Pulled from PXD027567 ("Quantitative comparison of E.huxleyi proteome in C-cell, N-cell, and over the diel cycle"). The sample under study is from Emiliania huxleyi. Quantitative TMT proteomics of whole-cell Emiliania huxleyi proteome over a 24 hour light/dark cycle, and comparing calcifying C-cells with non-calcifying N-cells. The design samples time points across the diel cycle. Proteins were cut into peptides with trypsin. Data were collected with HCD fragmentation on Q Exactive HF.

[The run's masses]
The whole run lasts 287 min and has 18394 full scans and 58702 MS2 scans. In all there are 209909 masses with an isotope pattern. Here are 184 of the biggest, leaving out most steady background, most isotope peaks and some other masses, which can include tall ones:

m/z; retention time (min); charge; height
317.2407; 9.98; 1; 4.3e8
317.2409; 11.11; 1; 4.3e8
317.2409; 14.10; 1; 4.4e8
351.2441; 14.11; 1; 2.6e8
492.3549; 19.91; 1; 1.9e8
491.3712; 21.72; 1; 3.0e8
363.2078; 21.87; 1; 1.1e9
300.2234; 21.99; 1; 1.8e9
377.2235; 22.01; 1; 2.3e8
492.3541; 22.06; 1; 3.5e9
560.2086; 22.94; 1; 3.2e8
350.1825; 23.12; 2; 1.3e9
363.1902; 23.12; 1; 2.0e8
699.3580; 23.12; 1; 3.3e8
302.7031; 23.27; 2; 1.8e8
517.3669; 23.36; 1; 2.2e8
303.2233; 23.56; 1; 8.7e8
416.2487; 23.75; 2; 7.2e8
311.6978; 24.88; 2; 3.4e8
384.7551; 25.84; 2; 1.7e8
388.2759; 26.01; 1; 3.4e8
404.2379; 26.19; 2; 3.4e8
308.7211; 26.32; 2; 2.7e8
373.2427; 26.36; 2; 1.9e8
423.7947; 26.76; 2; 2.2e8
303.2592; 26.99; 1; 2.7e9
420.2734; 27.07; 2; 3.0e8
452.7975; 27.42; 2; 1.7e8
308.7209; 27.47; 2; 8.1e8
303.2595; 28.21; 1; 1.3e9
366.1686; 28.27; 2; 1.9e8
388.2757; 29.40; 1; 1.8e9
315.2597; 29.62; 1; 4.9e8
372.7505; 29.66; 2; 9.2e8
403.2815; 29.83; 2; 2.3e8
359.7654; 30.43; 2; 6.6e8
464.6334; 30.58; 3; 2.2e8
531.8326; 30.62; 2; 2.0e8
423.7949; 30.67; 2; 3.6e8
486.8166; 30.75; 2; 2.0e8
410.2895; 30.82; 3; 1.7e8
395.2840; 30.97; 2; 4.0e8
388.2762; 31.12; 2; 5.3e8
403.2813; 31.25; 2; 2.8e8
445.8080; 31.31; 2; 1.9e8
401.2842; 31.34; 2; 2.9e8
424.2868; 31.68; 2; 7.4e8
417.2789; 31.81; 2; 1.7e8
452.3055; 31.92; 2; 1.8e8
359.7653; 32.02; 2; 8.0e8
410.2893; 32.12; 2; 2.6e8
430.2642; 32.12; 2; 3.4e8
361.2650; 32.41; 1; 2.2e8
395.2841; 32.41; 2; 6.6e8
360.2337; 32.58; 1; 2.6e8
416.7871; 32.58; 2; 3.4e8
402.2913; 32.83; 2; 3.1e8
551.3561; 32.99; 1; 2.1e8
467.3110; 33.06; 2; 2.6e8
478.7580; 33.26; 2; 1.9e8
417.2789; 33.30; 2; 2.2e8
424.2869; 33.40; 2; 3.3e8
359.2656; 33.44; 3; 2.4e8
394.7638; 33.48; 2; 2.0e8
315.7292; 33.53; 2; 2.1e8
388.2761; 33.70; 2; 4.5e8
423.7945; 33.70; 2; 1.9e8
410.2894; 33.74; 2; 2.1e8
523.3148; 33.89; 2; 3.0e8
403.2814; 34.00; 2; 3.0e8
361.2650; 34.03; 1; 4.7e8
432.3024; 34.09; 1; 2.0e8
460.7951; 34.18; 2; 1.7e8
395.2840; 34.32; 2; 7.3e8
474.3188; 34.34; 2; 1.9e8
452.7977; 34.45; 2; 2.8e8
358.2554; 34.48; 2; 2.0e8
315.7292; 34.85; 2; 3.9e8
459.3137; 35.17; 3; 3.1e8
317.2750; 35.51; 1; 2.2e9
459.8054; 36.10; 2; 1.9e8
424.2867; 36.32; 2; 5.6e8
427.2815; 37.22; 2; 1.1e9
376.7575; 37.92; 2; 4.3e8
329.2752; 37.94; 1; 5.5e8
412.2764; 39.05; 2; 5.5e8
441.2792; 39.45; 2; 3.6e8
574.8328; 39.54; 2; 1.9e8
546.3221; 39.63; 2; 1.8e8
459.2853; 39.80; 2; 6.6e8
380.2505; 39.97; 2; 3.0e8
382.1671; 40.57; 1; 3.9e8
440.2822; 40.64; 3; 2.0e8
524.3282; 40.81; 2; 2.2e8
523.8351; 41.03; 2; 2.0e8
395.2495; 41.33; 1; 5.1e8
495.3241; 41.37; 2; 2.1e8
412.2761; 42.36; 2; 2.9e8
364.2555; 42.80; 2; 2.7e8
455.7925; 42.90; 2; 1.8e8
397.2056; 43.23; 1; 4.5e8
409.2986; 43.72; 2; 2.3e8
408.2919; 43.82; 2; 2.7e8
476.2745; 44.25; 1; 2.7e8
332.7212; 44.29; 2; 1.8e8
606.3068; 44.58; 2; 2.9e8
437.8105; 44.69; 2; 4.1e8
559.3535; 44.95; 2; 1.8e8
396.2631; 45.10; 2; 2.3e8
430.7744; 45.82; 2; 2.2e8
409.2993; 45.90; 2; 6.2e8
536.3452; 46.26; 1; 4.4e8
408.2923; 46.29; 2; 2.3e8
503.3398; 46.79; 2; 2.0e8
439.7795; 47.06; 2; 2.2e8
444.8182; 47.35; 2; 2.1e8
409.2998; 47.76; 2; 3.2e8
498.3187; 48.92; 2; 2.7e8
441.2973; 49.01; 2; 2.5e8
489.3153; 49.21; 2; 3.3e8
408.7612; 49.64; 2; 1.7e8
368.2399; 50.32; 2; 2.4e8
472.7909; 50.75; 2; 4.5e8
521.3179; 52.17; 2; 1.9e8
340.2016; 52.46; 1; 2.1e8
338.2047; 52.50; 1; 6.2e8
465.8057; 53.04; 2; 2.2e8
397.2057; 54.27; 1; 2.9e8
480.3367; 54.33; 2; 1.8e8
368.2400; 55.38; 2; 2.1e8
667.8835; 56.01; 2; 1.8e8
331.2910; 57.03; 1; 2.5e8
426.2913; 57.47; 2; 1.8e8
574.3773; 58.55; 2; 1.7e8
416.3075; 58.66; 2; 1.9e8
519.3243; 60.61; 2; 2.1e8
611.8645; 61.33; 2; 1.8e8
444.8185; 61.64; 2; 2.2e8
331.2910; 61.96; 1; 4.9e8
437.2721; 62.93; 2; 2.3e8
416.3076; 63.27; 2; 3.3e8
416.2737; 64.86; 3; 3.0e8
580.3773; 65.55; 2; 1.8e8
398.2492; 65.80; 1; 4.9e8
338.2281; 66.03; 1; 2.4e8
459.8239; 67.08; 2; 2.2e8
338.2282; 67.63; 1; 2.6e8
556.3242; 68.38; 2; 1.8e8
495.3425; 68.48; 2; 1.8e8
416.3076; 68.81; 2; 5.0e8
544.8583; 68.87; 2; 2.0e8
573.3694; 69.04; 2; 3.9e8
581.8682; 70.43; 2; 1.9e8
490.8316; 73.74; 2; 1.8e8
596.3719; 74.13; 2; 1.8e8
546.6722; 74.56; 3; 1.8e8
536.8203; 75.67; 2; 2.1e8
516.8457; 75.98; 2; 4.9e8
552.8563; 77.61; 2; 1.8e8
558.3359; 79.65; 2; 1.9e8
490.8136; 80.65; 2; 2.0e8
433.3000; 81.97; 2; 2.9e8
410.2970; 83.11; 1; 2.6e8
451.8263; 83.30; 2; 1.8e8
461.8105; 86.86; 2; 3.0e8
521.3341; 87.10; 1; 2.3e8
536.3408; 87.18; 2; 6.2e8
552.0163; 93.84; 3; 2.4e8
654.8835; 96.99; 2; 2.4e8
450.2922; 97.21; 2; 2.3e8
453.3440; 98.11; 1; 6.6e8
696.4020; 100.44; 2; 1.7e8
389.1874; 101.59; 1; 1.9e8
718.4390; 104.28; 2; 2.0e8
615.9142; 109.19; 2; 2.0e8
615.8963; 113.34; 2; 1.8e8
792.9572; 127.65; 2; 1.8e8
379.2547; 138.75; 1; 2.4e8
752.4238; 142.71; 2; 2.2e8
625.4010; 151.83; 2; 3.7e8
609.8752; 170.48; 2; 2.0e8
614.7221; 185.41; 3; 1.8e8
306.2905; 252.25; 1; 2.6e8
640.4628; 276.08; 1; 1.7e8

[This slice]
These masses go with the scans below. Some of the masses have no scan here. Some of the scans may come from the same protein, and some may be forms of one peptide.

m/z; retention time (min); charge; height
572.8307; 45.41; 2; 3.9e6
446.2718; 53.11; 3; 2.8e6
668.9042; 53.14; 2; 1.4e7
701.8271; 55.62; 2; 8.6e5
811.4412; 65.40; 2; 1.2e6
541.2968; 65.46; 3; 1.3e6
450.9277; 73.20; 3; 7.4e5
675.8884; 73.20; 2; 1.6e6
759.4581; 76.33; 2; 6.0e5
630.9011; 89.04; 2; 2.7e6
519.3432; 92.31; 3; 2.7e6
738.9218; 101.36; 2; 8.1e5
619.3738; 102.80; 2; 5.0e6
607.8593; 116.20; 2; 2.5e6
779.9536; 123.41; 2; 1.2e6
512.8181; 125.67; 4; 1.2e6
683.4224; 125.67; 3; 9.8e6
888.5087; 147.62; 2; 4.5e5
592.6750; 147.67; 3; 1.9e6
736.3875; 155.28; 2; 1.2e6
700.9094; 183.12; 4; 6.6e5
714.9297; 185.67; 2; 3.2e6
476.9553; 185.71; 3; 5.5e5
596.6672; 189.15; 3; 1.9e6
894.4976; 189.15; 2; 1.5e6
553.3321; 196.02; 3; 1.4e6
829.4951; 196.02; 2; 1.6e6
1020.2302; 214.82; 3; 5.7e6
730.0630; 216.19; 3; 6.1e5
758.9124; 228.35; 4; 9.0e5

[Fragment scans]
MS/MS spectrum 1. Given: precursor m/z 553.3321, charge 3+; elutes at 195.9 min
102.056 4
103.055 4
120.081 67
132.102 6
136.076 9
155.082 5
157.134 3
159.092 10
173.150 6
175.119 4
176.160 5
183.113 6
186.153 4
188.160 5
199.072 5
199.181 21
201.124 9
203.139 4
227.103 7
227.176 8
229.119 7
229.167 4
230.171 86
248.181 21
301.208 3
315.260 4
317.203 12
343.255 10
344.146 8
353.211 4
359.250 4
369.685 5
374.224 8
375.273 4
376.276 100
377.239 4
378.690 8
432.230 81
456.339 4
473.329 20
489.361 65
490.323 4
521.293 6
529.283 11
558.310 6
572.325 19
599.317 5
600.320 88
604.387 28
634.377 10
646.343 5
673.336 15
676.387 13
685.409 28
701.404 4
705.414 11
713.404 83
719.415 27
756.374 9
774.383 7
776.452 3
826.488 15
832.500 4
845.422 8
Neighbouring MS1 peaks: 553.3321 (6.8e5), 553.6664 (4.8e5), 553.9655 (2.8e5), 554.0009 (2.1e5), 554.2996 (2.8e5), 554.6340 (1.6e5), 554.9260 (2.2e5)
Potential peptides: {"(tmt)-SDPALLIDDLK(tmt)": "secure, 99%"}
From: Signal recognition particle SRP54 subunit M-domain domain-containing protein (EMIHUDRAFT_227399, R1F9H2)
Fragment ions: 376.276 y1, 600.320 b4, 230.171 tag ion, 713.404 b5, 432.230 b2, 489.361 y2, 604.387 y3, 685.409 a5, 719.415 y4, 199.181 internal LL-CO, 572.325 a4, 826.488 b6, 317.203 b1, 529.283 b3, 201.124 internal ID-CO, 227.176 internal LL, 344.146 internal IDD, 229.119 internal ID, 832.500 y5, 701.404 y4-H2O, 359.250 y1-NH3, 377.239 y8+++

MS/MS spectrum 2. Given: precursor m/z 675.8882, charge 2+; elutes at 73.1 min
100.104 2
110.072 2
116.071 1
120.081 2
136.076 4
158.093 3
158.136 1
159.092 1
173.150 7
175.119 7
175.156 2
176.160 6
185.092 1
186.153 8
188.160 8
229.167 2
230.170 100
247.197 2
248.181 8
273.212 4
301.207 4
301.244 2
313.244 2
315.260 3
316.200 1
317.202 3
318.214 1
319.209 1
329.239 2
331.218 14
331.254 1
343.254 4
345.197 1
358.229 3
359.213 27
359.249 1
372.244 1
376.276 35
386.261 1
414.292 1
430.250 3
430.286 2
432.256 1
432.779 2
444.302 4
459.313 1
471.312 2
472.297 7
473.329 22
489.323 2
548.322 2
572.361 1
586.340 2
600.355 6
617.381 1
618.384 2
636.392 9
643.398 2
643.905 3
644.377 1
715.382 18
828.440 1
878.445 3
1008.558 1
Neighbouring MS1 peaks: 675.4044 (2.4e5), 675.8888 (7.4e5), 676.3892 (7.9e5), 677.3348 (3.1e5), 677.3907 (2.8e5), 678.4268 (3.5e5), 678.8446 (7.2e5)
Potential peptides: {"(tmt)-ELQDYPK(tmt)": "secure, 98%"}
From: Glutathione S-transferase (EMIHUDRAFT_432907, R1BIF8)
Fragment ions: 230.170 tag ion, 376.276 y1, 359.213 b1, 473.329 y2, 715.382 b4, 331.218 a1, 636.392 y3, 472.297 b2, 600.355 b3, 136.076 immonium Y, 444.302 a2, 878.445 b5, 618.384 y3-H2O, 359.249 y1-NH3, 572.361 a3

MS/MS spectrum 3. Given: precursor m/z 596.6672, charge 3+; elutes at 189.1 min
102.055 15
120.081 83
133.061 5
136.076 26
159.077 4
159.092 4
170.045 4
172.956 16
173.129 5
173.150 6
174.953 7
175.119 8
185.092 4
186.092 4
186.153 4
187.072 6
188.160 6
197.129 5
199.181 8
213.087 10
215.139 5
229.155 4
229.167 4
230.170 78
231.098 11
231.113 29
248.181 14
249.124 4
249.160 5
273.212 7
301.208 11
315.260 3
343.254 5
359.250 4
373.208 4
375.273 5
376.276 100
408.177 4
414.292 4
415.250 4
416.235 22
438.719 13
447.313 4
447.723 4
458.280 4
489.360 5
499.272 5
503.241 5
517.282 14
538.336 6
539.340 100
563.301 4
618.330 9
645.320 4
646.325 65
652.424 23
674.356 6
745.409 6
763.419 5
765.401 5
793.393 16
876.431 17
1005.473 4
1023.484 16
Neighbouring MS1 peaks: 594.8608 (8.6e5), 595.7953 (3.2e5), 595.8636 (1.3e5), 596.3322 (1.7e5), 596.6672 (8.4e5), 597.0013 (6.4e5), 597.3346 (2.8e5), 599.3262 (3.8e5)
Potential peptides: {"(tmt)-ADTEFTEILYK(tmt)": "secure, 99%"}
From: Saposin B-type domain-containing protein (EMIHUDRAFT_462864, R1EX38)
Fragment ions: 376.276 y1, 539.340 y2, 120.081 immonium F, 230.170 tag ion, 646.325 b4, 231.113 internal FT-H2O, 136.076 immonium Y, 652.424 y3, 416.235 b2, 876.431 b6-H2O, 793.393 b5, 1023.484 b7, 102.055 immonium E, 517.282 b3, 301.208 b1, 231.098 internal TE, 213.087 internal TE-H2O, 618.330 a4, 273.212 a1, 765.401 a5, 499.272 b3-H2O, 249.124 internal FT, 1005.473 b7-H2O, 359.250 y1-NH3

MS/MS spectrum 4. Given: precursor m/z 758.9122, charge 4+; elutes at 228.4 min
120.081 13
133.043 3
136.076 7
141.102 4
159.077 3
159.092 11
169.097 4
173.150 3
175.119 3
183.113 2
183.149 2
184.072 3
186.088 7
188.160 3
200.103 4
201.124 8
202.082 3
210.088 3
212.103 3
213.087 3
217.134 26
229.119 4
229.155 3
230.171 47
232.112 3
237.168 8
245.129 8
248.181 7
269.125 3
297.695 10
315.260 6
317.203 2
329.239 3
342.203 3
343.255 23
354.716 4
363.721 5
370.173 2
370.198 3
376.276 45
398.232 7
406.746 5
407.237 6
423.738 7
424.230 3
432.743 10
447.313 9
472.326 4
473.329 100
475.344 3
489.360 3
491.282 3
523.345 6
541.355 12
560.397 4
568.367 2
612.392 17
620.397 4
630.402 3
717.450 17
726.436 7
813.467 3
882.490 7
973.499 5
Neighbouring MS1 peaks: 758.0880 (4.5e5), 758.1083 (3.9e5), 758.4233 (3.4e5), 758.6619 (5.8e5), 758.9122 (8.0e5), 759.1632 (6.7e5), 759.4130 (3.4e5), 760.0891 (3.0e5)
Potential peptides: unassigned

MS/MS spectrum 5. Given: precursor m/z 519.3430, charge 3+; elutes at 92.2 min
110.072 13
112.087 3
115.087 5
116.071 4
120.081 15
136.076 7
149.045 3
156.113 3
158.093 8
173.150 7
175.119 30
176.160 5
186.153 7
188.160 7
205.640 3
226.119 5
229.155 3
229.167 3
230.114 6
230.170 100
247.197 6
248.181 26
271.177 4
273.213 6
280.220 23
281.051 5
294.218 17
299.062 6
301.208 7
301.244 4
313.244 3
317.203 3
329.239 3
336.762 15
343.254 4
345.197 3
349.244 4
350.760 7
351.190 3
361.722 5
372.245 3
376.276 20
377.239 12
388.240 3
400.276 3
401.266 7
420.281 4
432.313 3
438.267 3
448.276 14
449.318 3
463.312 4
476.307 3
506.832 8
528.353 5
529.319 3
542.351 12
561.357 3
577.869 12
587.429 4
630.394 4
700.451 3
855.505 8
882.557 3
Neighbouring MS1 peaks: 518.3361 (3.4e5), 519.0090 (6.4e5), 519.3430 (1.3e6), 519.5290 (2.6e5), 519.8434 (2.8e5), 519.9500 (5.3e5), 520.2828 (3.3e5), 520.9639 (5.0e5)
Potential peptides: {"(tmt)-K(tmt)LPQSAAILR via the M+1 peak": "secure, 99%"}
From: Glutathione S-transferase (EMIHUDRAFT_432907, R1BIF8)
Fragment ions: 230.170 tag ion, 175.119 y1, 294.218 b1++, 542.351 b6++, 577.869 b7++, 158.093 y1-NH3, 855.505 y8, 506.832 b5++, 350.760 b2++, 230.114 internal SAA, 463.312 b4++, 587.429 b1, 630.394 y6, 271.177 y2-NH3, 112.087 immonium R-NH3

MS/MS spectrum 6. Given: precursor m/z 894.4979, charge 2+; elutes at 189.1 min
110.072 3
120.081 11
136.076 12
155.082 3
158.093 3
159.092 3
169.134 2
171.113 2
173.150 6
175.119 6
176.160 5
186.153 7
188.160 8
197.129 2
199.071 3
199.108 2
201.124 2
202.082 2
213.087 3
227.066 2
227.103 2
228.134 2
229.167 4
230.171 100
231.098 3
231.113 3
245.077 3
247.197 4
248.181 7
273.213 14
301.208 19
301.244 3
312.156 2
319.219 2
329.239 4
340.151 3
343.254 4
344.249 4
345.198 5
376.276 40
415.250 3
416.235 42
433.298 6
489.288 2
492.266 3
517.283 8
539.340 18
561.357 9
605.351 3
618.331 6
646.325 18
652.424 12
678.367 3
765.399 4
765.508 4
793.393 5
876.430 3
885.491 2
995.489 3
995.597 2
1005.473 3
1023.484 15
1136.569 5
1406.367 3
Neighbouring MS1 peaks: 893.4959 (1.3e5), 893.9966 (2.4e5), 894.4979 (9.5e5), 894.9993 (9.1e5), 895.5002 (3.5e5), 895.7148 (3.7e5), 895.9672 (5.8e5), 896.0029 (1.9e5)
Same neutral mass as scan 3, in a different charge state and at about the same time. Shared peaks include scan 3's b2, b3, b4, b5, b7, y1, y2 and y3.
Potential peptides: {"(tmt)-ADTEFTEILYK(tmt)": "secure, 99%"}
From: Saposin B-type domain-containing protein (EMIHUDRAFT_462864, R1EX38)
Fragment ions: 230.171 tag ion, 416.235 b2, 376.276 y1, 301.208 b1, 646.325 b4, 539.340 y2, 1023.484 b7, 273.213 a1, 652.424 y3, 136.076 immonium Y, 120.081 immonium F, 517.283 b3, 618.331 a4, 1136.569 b8, 793.393 b5, 765.508 y4, 765.399 a5, 213.087 internal TE-H2O, 231.098 internal TE, 876.430 b6-H2O, 1005.473 b7-H2O, 678.367 y9-NH3++, 995.489 a7, 489.288 a3, 885.491 p-H2O++, 995.597 y6

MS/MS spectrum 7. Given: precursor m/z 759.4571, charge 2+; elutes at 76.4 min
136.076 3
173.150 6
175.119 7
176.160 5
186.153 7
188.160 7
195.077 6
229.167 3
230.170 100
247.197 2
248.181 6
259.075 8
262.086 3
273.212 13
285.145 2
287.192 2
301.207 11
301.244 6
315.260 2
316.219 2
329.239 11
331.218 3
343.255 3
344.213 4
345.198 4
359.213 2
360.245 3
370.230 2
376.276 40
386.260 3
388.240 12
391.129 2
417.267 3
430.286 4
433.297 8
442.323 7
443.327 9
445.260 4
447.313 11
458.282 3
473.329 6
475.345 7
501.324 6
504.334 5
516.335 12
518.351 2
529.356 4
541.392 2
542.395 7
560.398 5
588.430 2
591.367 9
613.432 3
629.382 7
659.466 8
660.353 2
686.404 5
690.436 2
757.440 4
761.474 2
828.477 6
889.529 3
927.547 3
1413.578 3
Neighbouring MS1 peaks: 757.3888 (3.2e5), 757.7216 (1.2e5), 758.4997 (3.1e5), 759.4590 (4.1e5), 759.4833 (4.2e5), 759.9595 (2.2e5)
Potential peptides: {"(tmt)-ASLQGAAVSAGK(tmt)": "secure, 99%"}
From: SPX domain-containing protein (EHUX00137_LOCUS12255, A0A7S3S2K6)
Fragment ions: 230.170 tag ion, 376.276 y1, 273.212 a1, 388.240 b2, 301.207 b1, 591.367 y4, 433.297 y2, 629.382 b4, 828.477 b7, 501.324 b3, 473.329 a3, 504.334 y3, 686.404 b5, 757.440 b6, 889.529 y8, 360.245 a2, 927.547 b8, 690.436 y5, 761.474 y6, 370.230 b2-H2O

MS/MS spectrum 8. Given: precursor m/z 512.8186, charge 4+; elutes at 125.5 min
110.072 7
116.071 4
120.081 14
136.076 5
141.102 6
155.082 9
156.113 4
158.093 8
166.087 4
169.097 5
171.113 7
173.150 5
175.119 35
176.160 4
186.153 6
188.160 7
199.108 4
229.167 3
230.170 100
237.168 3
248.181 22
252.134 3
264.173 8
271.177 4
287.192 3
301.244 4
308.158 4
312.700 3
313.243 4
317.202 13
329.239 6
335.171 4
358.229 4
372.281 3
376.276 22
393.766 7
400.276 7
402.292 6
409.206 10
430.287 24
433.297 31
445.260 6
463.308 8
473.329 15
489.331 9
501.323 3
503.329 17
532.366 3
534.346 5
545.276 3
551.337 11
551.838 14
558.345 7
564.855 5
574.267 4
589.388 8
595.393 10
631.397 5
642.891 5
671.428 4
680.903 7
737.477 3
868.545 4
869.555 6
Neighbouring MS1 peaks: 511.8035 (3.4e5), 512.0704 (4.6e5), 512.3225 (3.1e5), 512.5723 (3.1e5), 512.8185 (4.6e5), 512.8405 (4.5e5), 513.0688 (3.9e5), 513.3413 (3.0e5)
Potential peptides: {"(tmt)-GLTFK(tmt)PGSNVGVGK(tmt)": "secure, 99%"}
From: Large ribosomal subunit protein bL27c (rpl27, Q4G3B1)
Fragment ions: 230.170 tag ion, 433.297 y2, 376.276 y1, 503.329 b5++, 473.329 a3, 120.081 immonium F, 589.388 y4, 400.276 b2, 680.903 b9++, 671.428 y5-NH3, 532.366 y3, 501.323 b3, 372.281 a2, 287.192 b1

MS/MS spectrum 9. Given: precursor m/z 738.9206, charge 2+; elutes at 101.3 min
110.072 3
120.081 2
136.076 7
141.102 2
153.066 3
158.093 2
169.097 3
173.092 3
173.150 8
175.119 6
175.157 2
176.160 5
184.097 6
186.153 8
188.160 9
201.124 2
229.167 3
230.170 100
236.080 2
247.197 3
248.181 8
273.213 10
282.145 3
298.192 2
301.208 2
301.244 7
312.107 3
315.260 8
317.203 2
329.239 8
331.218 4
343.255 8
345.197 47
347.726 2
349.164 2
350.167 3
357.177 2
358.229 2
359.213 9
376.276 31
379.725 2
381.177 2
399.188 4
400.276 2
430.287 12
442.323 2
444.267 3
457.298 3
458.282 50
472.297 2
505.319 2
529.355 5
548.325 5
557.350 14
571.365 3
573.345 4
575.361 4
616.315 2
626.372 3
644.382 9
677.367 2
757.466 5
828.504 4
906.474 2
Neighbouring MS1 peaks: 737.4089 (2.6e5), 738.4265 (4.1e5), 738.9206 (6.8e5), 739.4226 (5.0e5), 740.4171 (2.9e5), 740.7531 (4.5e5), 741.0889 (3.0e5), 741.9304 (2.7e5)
Potential peptides: {"(tmt)-IDLTQEGDK(tmt)": "secure, 99%"}
From: Saposin B-type domain-containing protein (EMIHUDRAFT_462864, R1EX38)
Fragment ions: 230.170 tag ion, 458.282 b2, 376.276 y1, 430.287 a2, 315.260 a1, 343.255 b1, 548.325 y3, 571.365 b3, 906.474 y6, 677.367 y4

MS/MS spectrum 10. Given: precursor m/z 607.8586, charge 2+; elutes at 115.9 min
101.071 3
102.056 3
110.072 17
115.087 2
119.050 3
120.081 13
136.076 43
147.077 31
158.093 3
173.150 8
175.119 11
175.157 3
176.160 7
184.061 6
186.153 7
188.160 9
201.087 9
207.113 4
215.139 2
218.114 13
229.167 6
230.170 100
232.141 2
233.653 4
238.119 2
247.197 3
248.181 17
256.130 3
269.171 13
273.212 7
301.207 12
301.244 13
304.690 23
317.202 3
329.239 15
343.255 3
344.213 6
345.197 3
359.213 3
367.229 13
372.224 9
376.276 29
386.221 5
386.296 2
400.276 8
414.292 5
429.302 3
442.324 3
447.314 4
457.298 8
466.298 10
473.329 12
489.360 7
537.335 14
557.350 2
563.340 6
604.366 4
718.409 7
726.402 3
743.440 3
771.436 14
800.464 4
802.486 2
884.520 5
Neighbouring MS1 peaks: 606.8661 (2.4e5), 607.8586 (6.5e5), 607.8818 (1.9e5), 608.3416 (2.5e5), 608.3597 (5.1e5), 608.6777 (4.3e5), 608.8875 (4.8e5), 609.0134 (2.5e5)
Potential peptides: no peptide assigned

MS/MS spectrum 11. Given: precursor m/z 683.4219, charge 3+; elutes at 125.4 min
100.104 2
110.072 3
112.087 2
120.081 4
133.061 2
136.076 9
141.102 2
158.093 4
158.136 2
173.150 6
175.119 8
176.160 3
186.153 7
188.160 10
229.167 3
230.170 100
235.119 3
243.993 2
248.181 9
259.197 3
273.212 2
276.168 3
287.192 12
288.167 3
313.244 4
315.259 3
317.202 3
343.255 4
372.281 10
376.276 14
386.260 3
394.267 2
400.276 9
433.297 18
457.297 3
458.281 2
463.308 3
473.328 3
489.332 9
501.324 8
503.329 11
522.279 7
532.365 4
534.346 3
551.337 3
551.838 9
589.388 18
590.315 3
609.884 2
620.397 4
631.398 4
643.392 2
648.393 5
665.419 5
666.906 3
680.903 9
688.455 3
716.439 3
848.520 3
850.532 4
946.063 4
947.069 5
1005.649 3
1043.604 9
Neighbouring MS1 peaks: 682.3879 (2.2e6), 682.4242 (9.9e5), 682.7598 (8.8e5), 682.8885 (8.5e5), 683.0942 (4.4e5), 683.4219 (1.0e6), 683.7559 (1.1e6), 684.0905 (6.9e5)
The same neutral mass as scan 8, in a different charge state and at about the same time. Recurring here: scan 8's b2, b3, b5++, b9++, y1, y2, y3 and y4.
Potential peptides: {"(tmt)-GLTFK(tmt)PGSNVGVGK(tmt)": "secure, 99%"}
From: Large ribosomal subunit protein bL27c (rpl27, Q4G3B1)
Fragment ions: 230.170 tag ion, 433.297 y2, 589.388 y4, 376.276 y1, 287.192 b1, 503.329 b5++, 372.281 a2, 400.276 b2, 1043.604 y9, 680.903 b9++, 501.324 b3, 648.393 b4, 120.081 immonium F, 532.365 y3, 620.397 a4, 473.328 a3, 688.455 y5, 259.197 a1, 1005.649 b5

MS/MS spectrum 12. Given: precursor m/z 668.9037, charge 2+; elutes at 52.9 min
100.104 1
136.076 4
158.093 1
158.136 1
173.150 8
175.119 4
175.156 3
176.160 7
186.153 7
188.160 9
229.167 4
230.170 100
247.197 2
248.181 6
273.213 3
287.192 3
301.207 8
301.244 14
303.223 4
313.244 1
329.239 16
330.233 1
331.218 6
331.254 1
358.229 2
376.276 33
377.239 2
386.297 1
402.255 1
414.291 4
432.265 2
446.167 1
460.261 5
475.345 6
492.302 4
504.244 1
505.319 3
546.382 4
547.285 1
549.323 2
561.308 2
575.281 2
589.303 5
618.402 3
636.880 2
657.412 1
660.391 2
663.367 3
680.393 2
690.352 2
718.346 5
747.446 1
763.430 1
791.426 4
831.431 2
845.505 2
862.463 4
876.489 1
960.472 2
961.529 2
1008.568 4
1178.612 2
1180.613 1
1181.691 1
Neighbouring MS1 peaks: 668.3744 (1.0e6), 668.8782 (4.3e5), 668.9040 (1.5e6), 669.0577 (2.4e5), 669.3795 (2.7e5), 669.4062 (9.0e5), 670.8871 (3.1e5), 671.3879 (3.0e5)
Potential peptides: {"(tmt)-VYGNQAVK(tmt)": "secure, 99%"}
From: Large ribosomal subunit protein bL27c (rpl27, Q4G3B1)
Fragment ions: 230.170 tag ion, 376.276 y1, 329.239 b1, 301.244 a1, 475.345 y2, 136.076 immonium Y, 492.302 b2, 1008.568 y7, 546.382 y3, 791.426 b5, 862.463 b6, 663.367 b4, 845.505 y6, 961.529 b7, 549.323 b3, 660.391 p-NH3++, 763.430 a5, 657.412 y4-NH3
Probably mixed in: (tmt)-TEEELEK(tmt), charge 2, m/z 668.37; its peaks: 460.261 b2, 505.319 y2, 589.303 b3, 618.402 y3, 718.346 b4, 747.446 y4, 831.431 b5, 876.489 y5, 960.472 b6

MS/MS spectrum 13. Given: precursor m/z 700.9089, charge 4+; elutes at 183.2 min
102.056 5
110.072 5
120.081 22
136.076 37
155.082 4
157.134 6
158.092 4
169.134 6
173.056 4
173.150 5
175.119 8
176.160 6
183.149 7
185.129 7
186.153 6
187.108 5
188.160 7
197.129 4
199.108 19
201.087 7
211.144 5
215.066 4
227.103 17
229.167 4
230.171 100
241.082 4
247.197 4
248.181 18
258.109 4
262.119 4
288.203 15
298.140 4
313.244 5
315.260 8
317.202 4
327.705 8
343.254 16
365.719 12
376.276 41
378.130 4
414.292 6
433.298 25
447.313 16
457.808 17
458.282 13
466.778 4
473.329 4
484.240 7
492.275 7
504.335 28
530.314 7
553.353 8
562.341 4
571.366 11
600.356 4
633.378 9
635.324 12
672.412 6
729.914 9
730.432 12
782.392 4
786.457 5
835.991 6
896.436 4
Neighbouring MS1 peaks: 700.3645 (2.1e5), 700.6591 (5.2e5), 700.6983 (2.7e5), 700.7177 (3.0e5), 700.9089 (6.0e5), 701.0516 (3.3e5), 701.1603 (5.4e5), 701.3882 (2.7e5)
Potential peptides: {"(tmt)-IDLTQEGDK(tmt)LVLASQPEAGK(tmt) via the M+1 peak": "secure, 99%"}
From: Saposin B-type domain-containing protein (EMIHUDRAFT_462864, R1EX38)
Fragment ions: 230.171 tag ion, 376.276 y1, 504.335 y3, 433.298 y2, 343.254 b1, 458.282 b2, 730.432 y5, 365.719 y5++, 571.366 b3, 729.914 b9++, 633.378 y4, 553.353 b3-H2O, 315.260 a1, 530.314 internal GDK(tmt), 835.991 b11++, 672.412 b4, 786.457 b10++, 102.056 immonium E, 258.109 internal EAG, 298.140 internal PEA

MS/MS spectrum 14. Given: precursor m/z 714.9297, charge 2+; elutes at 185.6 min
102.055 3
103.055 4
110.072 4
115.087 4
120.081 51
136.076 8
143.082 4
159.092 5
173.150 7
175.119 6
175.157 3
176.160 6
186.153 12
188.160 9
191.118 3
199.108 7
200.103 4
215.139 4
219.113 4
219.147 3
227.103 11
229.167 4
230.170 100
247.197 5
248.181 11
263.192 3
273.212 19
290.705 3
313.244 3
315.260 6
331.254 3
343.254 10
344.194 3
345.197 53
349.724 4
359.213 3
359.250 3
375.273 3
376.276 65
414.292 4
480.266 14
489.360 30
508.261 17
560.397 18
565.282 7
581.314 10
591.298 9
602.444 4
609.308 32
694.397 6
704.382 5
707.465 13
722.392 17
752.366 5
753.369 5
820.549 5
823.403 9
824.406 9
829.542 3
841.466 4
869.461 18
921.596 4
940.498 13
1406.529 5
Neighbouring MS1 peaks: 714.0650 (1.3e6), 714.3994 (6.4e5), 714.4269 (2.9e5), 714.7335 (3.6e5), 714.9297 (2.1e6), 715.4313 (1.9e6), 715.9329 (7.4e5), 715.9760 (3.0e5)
Potential peptides: {"(tmt)-DYTLFALK(tmt)": "secure, 99%"}
From: Large ribosomal subunit protein bL27c (rpl27, Q4G3B1)
Fragment ions: 230.170 tag ion, 376.276 y1, 345.197 b1, 120.081 immonium F, 609.308 b3, 489.360 y2, 869.461 b5, 560.397 y3, 508.261 b2, 722.392 b4, 480.266 a2, 940.498 b6, 707.465 y4, 581.314 a3, 591.298 b3-H2O, 136.076 immonium Y, 694.397 a4, 820.549 y5, 704.382 b4-H2O, 215.139 internal TL, 841.466 a5, 219.113 internal FA, 921.596 y6, 191.118 internal FA-CO, 359.250 y1-NH3

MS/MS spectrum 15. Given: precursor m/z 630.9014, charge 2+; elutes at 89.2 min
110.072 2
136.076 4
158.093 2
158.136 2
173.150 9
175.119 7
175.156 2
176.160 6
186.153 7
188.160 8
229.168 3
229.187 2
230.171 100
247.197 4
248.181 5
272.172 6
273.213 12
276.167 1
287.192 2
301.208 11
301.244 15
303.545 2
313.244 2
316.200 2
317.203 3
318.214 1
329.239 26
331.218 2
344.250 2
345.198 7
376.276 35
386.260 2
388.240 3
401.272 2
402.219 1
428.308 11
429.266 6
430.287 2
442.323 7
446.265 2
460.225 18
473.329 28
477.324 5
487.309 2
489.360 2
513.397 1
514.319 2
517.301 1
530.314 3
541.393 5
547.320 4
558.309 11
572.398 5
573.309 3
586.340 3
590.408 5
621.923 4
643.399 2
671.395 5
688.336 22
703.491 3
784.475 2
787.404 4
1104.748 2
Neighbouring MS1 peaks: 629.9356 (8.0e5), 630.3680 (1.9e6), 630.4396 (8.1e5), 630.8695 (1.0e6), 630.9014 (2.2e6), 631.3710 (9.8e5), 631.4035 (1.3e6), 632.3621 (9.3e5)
Potential peptides: {"(tmt)-AQEILTK(tmt)": "secure, 99%"}
From: Saposin B-type domain-containing protein (EMIHUDRAFT_462864, R1EX38)
Fragment ions: 230.171 tag ion, 376.276 y1, 273.213 a1, 558.309 b3, 301.208 b1, 429.266 b2, 671.395 b4, 572.398 y3-H2O, 477.324 y2, 590.408 y3, 703.491 y4, 530.314 a3, 643.399 a4, 784.475 b5, 401.272 a2

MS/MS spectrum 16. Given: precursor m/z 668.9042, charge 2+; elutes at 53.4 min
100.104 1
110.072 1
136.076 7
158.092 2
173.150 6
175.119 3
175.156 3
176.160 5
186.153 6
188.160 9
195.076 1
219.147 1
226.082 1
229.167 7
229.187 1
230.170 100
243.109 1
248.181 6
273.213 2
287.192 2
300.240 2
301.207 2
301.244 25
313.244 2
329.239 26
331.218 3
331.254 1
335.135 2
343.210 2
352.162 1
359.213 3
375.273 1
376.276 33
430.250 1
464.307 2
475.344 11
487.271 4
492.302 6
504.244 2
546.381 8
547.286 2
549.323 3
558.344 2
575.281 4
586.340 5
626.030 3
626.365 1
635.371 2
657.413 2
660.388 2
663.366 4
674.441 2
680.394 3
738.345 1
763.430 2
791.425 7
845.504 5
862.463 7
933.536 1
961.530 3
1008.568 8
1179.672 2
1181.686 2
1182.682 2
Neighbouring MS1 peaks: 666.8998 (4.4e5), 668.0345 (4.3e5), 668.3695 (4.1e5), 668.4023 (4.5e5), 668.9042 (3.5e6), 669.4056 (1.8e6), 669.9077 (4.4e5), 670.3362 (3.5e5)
Same precursor as scan 12. The peaks in common include that scan's b5, b6, b7, y1, y2, y3, y6 and y7.
Potential peptides: {"(tmt)-VYGNQAVK(tmt)": "secure, 99%"}
From: Large ribosomal subunit protein bL27c (rpl27, Q4G3B1)
Fragment ions: 230.170 tag ion, 376.276 y1, 329.239 b1, 301.244 a1, 475.344 y2, 1008.568 y7, 546.381 y3, 136.076 immonium Y, 862.463 b6, 791.425 b5, 492.302 b2, 845.504 y6, 663.366 b4, 961.530 b7, 549.323 b3, 763.430 a5, 335.135 internal YGN, 464.307 a2, 674.441 y4, 657.413 y4-NH3, 660.388 p-NH3++, 635.371 a4, 933.536 a7, 243.109 internal NQ

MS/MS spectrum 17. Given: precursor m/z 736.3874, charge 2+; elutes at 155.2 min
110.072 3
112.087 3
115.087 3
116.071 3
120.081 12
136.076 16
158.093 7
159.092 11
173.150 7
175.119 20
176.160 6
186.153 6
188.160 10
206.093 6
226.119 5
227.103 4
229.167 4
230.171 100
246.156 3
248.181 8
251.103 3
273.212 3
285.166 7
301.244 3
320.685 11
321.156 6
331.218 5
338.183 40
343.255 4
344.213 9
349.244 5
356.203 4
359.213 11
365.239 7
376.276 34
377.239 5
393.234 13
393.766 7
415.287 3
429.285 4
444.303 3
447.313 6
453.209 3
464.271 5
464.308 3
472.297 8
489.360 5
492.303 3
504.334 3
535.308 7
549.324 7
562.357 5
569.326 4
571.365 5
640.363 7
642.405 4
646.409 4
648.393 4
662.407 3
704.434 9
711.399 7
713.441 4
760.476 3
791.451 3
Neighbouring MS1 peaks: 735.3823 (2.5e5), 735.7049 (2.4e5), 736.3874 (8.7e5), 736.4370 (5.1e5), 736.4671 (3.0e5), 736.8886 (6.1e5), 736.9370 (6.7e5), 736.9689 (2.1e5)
Potential peptides: {"(tmt)-YVGLELDDYR": "probable, 95%"}
From: Glutathione S-transferase (EMIHUDRAFT_432907, R1BIF8)
Fragment ions: 230.171 tag ion, 338.183 y2, 175.119 y1, 136.076 immonium Y, 393.234 b1, 158.093 y1-NH3, 549.324 b3, 365.239 a1, 321.156 y2-NH3, 492.303 b2, 791.451 b5, 662.407 b4, 453.209 y3, 112.087 immonium R-NH3, 464.308 a2

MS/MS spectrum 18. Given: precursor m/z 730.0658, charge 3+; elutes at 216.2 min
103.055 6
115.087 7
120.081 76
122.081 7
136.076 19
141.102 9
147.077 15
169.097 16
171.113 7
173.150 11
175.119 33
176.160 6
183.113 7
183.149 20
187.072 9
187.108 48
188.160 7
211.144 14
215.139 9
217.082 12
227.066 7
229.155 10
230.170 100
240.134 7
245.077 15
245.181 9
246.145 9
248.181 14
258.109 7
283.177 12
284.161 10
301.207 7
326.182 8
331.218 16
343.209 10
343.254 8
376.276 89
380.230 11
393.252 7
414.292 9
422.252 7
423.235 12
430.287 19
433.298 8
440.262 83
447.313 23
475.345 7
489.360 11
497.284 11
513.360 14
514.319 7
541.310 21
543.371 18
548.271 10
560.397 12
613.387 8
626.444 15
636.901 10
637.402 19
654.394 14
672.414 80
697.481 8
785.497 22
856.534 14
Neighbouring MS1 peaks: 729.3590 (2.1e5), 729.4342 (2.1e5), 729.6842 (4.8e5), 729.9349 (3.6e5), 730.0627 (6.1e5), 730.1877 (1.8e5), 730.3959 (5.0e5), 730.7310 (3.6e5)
Potential peptides: {"(tmt)-TVLEIAADEDTFLTPPAR": "secure, 99%"}
From: Uncharacterized protein (EMIHUDRAFT_204881, R1F3U8)
Fragment ions: 230.170 tag ion, 440.262 y4, 672.414 b4, 120.081 immonium F, 175.119 y1, 785.497 b5, 541.310 y5, 430.287 b2, 543.371 b3, 331.218 b1, 856.534 b6, 654.394 y6, 423.235 y4-NH3, 343.209 y3, 326.182 y3-NH3, 258.109 internal AAD, 422.252 y4-H2O

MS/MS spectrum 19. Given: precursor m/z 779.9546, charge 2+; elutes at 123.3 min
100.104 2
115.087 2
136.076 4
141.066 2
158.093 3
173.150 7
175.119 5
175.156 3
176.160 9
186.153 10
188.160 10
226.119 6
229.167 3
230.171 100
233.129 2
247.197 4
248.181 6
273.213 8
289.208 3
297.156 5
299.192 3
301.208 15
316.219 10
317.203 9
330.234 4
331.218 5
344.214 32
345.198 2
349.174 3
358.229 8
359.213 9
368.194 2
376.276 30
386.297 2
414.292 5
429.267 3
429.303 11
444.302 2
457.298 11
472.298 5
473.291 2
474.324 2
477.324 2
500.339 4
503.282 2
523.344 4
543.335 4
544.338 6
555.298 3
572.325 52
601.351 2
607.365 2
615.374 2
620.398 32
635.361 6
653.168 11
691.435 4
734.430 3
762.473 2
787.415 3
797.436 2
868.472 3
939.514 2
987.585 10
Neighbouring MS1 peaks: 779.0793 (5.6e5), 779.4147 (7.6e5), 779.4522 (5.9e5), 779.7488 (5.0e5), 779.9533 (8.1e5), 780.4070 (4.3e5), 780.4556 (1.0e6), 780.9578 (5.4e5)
Potential peptides: {"(tmt)-NLDPQAAPFK(tmt)": "secure, 99%"}
From: Saposin B-type domain-containing protein (EMIHUDRAFT_462864, R1EX38)
Fragment ions: 230.171 tag ion, 572.325 b3, 344.214 b1, 620.398 y3, 376.276 y1, 457.298 b2, 429.303 a2, 987.585 y7, 316.219 a1, 226.119 internal PQ, 297.156 internal PQA, 691.435 y4, 523.344 y2, 555.298 b3-NH3, 868.472 b6, 797.436 b5, 368.194 internal PQAA, 939.514 b7, 762.473 y5

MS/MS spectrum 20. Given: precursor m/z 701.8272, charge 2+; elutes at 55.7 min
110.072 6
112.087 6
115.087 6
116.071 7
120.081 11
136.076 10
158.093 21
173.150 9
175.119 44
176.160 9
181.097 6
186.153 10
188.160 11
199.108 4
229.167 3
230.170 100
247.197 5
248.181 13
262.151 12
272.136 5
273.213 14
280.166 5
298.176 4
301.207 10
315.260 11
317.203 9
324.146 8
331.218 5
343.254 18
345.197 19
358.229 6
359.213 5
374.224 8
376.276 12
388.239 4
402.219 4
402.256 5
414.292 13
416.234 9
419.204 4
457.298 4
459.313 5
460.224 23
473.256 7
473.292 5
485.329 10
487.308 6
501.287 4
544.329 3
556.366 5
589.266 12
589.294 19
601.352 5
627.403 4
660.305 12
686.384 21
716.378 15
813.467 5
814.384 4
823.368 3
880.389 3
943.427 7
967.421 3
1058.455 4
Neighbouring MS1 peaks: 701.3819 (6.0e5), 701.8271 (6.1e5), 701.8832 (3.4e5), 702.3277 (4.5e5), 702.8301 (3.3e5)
Potential peptides: {"(tmt)-DDEAYGSFGGR": "secure, 99%"}
From: CCHC-type domain-containing protein (EHUX00137_LOCUS23910, A0A7S3SNG4)
Fragment ions: 230.170 tag ion, 175.119 y1, 460.224 b2, 158.093 y1-NH3, 345.197 b1, 589.266 b3, 660.305 b4, 120.081 immonium F, 136.076 immonium Y, 317.203 a1, 943.427 y9, 112.087 immonium R-NH3, 272.136 y3-NH3, 419.204 y4-NH3, 1058.455 y10, 814.384 y8, 967.421 b7, 880.389 b6, 823.368 b5

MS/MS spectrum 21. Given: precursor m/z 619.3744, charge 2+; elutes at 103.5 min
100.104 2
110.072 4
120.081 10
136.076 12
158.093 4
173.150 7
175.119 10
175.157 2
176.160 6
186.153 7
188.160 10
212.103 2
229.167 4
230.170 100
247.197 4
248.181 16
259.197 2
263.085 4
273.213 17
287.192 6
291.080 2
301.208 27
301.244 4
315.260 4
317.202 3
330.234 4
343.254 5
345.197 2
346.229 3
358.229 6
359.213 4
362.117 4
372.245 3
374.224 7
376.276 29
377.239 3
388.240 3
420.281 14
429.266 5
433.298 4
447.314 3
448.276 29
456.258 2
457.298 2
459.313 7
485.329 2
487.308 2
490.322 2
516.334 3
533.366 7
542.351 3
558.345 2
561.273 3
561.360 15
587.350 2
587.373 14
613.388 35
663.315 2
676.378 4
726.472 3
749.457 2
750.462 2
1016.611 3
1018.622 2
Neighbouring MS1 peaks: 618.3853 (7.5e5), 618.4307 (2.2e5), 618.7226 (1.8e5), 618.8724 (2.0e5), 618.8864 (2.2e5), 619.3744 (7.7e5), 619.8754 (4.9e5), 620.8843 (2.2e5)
Potential peptides: no confident match

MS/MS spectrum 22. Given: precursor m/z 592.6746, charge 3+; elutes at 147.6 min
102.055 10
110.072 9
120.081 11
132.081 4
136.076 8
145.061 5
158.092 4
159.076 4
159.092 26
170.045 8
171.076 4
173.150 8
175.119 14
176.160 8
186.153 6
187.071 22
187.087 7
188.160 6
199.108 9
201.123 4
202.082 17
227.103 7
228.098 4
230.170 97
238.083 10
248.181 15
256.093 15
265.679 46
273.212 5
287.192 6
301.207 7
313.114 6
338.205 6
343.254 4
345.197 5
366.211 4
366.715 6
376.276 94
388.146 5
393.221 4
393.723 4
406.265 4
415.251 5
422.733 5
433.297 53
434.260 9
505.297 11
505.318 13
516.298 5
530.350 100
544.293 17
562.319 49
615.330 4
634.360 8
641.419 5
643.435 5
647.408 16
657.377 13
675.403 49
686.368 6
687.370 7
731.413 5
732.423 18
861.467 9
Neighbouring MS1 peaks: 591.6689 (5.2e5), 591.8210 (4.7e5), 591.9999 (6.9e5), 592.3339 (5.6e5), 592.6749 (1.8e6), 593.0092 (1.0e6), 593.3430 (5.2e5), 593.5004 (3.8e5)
Potential peptides: {"(tmt)-GFAGIGESGGALPGK(tmt)": "secure, 99%"}
From: Signal recognition particle SRP54 subunit M-domain domain-containing protein (EMIHUDRAFT_227399, R1F9H2)
Fragment ions: 530.350 y3, 230.170 tag ion, 376.276 y1, 433.297 y2, 675.403 b5, 562.319 b4, 265.679 y3++, 187.071 internal GE, 732.423 b6, 202.082 internal SGG, 647.408 a5, 505.297 b3, 120.081 immonium F, 102.055 immonium E, 861.467 b7, 434.260 b2, 287.192 b1, 643.435 y4, 145.061 internal SG, 159.076 internal GE-CO, 406.265 a2

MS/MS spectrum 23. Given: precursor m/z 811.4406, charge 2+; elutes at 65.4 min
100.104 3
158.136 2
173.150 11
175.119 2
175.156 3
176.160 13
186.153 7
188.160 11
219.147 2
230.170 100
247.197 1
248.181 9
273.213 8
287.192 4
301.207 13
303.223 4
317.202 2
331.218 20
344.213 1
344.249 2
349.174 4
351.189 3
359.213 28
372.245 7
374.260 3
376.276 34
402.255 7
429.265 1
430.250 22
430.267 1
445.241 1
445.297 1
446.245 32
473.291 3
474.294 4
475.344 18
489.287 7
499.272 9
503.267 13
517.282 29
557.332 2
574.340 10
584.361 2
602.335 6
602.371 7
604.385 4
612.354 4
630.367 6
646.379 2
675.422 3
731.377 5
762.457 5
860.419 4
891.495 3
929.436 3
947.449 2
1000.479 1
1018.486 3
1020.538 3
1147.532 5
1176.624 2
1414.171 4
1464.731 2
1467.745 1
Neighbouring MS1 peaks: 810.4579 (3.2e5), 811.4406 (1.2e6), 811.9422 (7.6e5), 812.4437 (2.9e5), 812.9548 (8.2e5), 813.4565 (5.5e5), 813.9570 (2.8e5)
Potential peptides: {"(tmt)-TDGVEESAEVK(tmt)": "secure, 99%"}
From: CCHC-type domain-containing protein (EHUX00137_LOCUS23910, A0A7S3SNG4)
Fragment ions: 230.170 tag ion, 376.276 y1, 446.245 b2, 331.218 b1, 475.344 y2, 503.267 b3, 574.340 a4, 602.335 b4, 731.377 b5, 762.457 y5, 1147.532 b9, 860.419 b6, 303.223 a1, 604.385 y3, 675.422 y4, 1018.486 b8, 929.436 b7-H2O, 1020.538 y7, 891.495 y6, 1176.624 y9, 947.449 b7, 1000.479 b8-H2O

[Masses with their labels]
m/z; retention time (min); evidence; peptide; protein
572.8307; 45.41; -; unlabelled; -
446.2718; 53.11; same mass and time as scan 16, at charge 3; (tmt)-VYGNQAVK(tmt); rpl27
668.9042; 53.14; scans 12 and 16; (tmt)-VYGNQAVK(tmt); rpl27
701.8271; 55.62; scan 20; (tmt)-DDEAYGSFGGR; CCHC-type domain-containing protein (A0A7S3SNG4)
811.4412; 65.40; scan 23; (tmt)-TDGVEESAEVK(tmt); CCHC-type domain-containing protein (A0A7S3SNG4)
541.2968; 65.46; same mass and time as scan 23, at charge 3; (tmt)-TDGVEESAEVK(tmt); CCHC-type domain-containing protein (A0A7S3SNG4)
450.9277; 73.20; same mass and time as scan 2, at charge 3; (tmt)-ELQDYPK(tmt); Glutathione S-transferase (R1BIF8)
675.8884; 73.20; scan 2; (tmt)-ELQDYPK(tmt); Glutathione S-transferase (R1BIF8)
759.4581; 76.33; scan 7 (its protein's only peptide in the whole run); (tmt)-ASLQGAAVSAGK(tmt); SPX domain-containing protein (A0A7S3S2K6) (rests on one peptide)
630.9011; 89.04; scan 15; (tmt)-AQEILTK(tmt); Saposin B-type domain-containing protein (R1EX38)
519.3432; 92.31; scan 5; (tmt)-K(tmt)LPQSAAILR via the M+1 peak; Glutathione S-transferase (R1BIF8)
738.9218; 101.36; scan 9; (tmt)-IDLTQEGDK(tmt); Saposin B-type domain-containing protein (R1EX38)
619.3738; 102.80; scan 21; unlabelled; -
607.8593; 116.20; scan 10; unlabelled; -
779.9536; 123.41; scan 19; (tmt)-NLDPQAAPFK(tmt); Saposin B-type domain-containing protein (R1EX38)
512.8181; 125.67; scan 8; (tmt)-GLTFK(tmt)PGSNVGVGK(tmt); rpl27
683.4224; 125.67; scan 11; (tmt)-GLTFK(tmt)PGSNVGVGK(tmt); rpl27
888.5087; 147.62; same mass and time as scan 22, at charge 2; (tmt)-GFAGIGESGGALPGK(tmt); Signal recognition particle SRP54 subunit M-domain domain-containing protein (R1F9H2)
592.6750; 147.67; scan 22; (tmt)-GFAGIGESGGALPGK(tmt); Signal recognition particle SRP54 subunit M-domain domain-containing protein (R1F9H2)
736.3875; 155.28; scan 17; (tmt)-YVGLELDDYR; Glutathione S-transferase (R1BIF8)
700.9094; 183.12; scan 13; (tmt)-IDLTQEGDK(tmt)LVLASQPEAGK(tmt) via the M+1 peak; Saposin B-type domain-containing protein (R1EX38)
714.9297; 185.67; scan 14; (tmt)-DYTLFALK(tmt); rpl27
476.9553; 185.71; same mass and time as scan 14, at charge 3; (tmt)-DYTLFALK(tmt); rpl27
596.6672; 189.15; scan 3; (tmt)-ADTEFTEILYK(tmt); Saposin B-type domain-containing protein (R1EX38)
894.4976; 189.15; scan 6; (tmt)-ADTEFTEILYK(tmt); Saposin B-type domain-containing protein (R1EX38)
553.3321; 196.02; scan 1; (tmt)-SDPALLIDDLK(tmt); Signal recognition particle SRP54 subunit M-domain domain-containing protein (R1F9H2)
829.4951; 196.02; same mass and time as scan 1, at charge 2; (tmt)-SDPALLIDDLK(tmt); Signal recognition particle SRP54 subunit M-domain domain-containing protein (R1F9H2)
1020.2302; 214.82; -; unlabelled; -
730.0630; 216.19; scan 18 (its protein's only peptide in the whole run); (tmt)-TVLEIAADEDTFLTPPAR; Uncharacterized protein (R1F3U8) (rests on one peptide)
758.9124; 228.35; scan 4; unlabelled; -

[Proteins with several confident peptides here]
- Scans 1 and 22: 2 peptides of Signal recognition particle SRP54 subunit M-domain domain-containing protein (EMIHUDRAFT_227399, R1F9H2). These scans cover residues 100-114 and 143-153 of its 231 residues.
- Scans 2, 5 and 17: 3 peptides of Glutathione S-transferase (EMIHUDRAFT_432907, R1BIF8). These scans cover residues 33-42, 73-82 and 198-204 of its 227 residues.
- Scans 3, 6, 9, 13, 15 and 19: 5 peptides of Saposin B-type domain-containing protein (EMIHUDRAFT_462864, R1EX38). These scans cover residues 45-54, 76-82, 113-132 and 151-161 of its 510 residues.
- Scans 8, 11, 12, 14 and 16: 3 peptides of Large ribosomal subunit protein bL27c (rpl27, Q4G3B1). These scans cover residues 25-32 and 42-63 of its 87 residues.
- Scans 20 and 23: 2 peptides of CCHC-type domain-containing protein (EHUX00137_LOCUS23910, A0A7S3SNG4). These scans cover residues 109-119 and 157-167 of its 252 residues.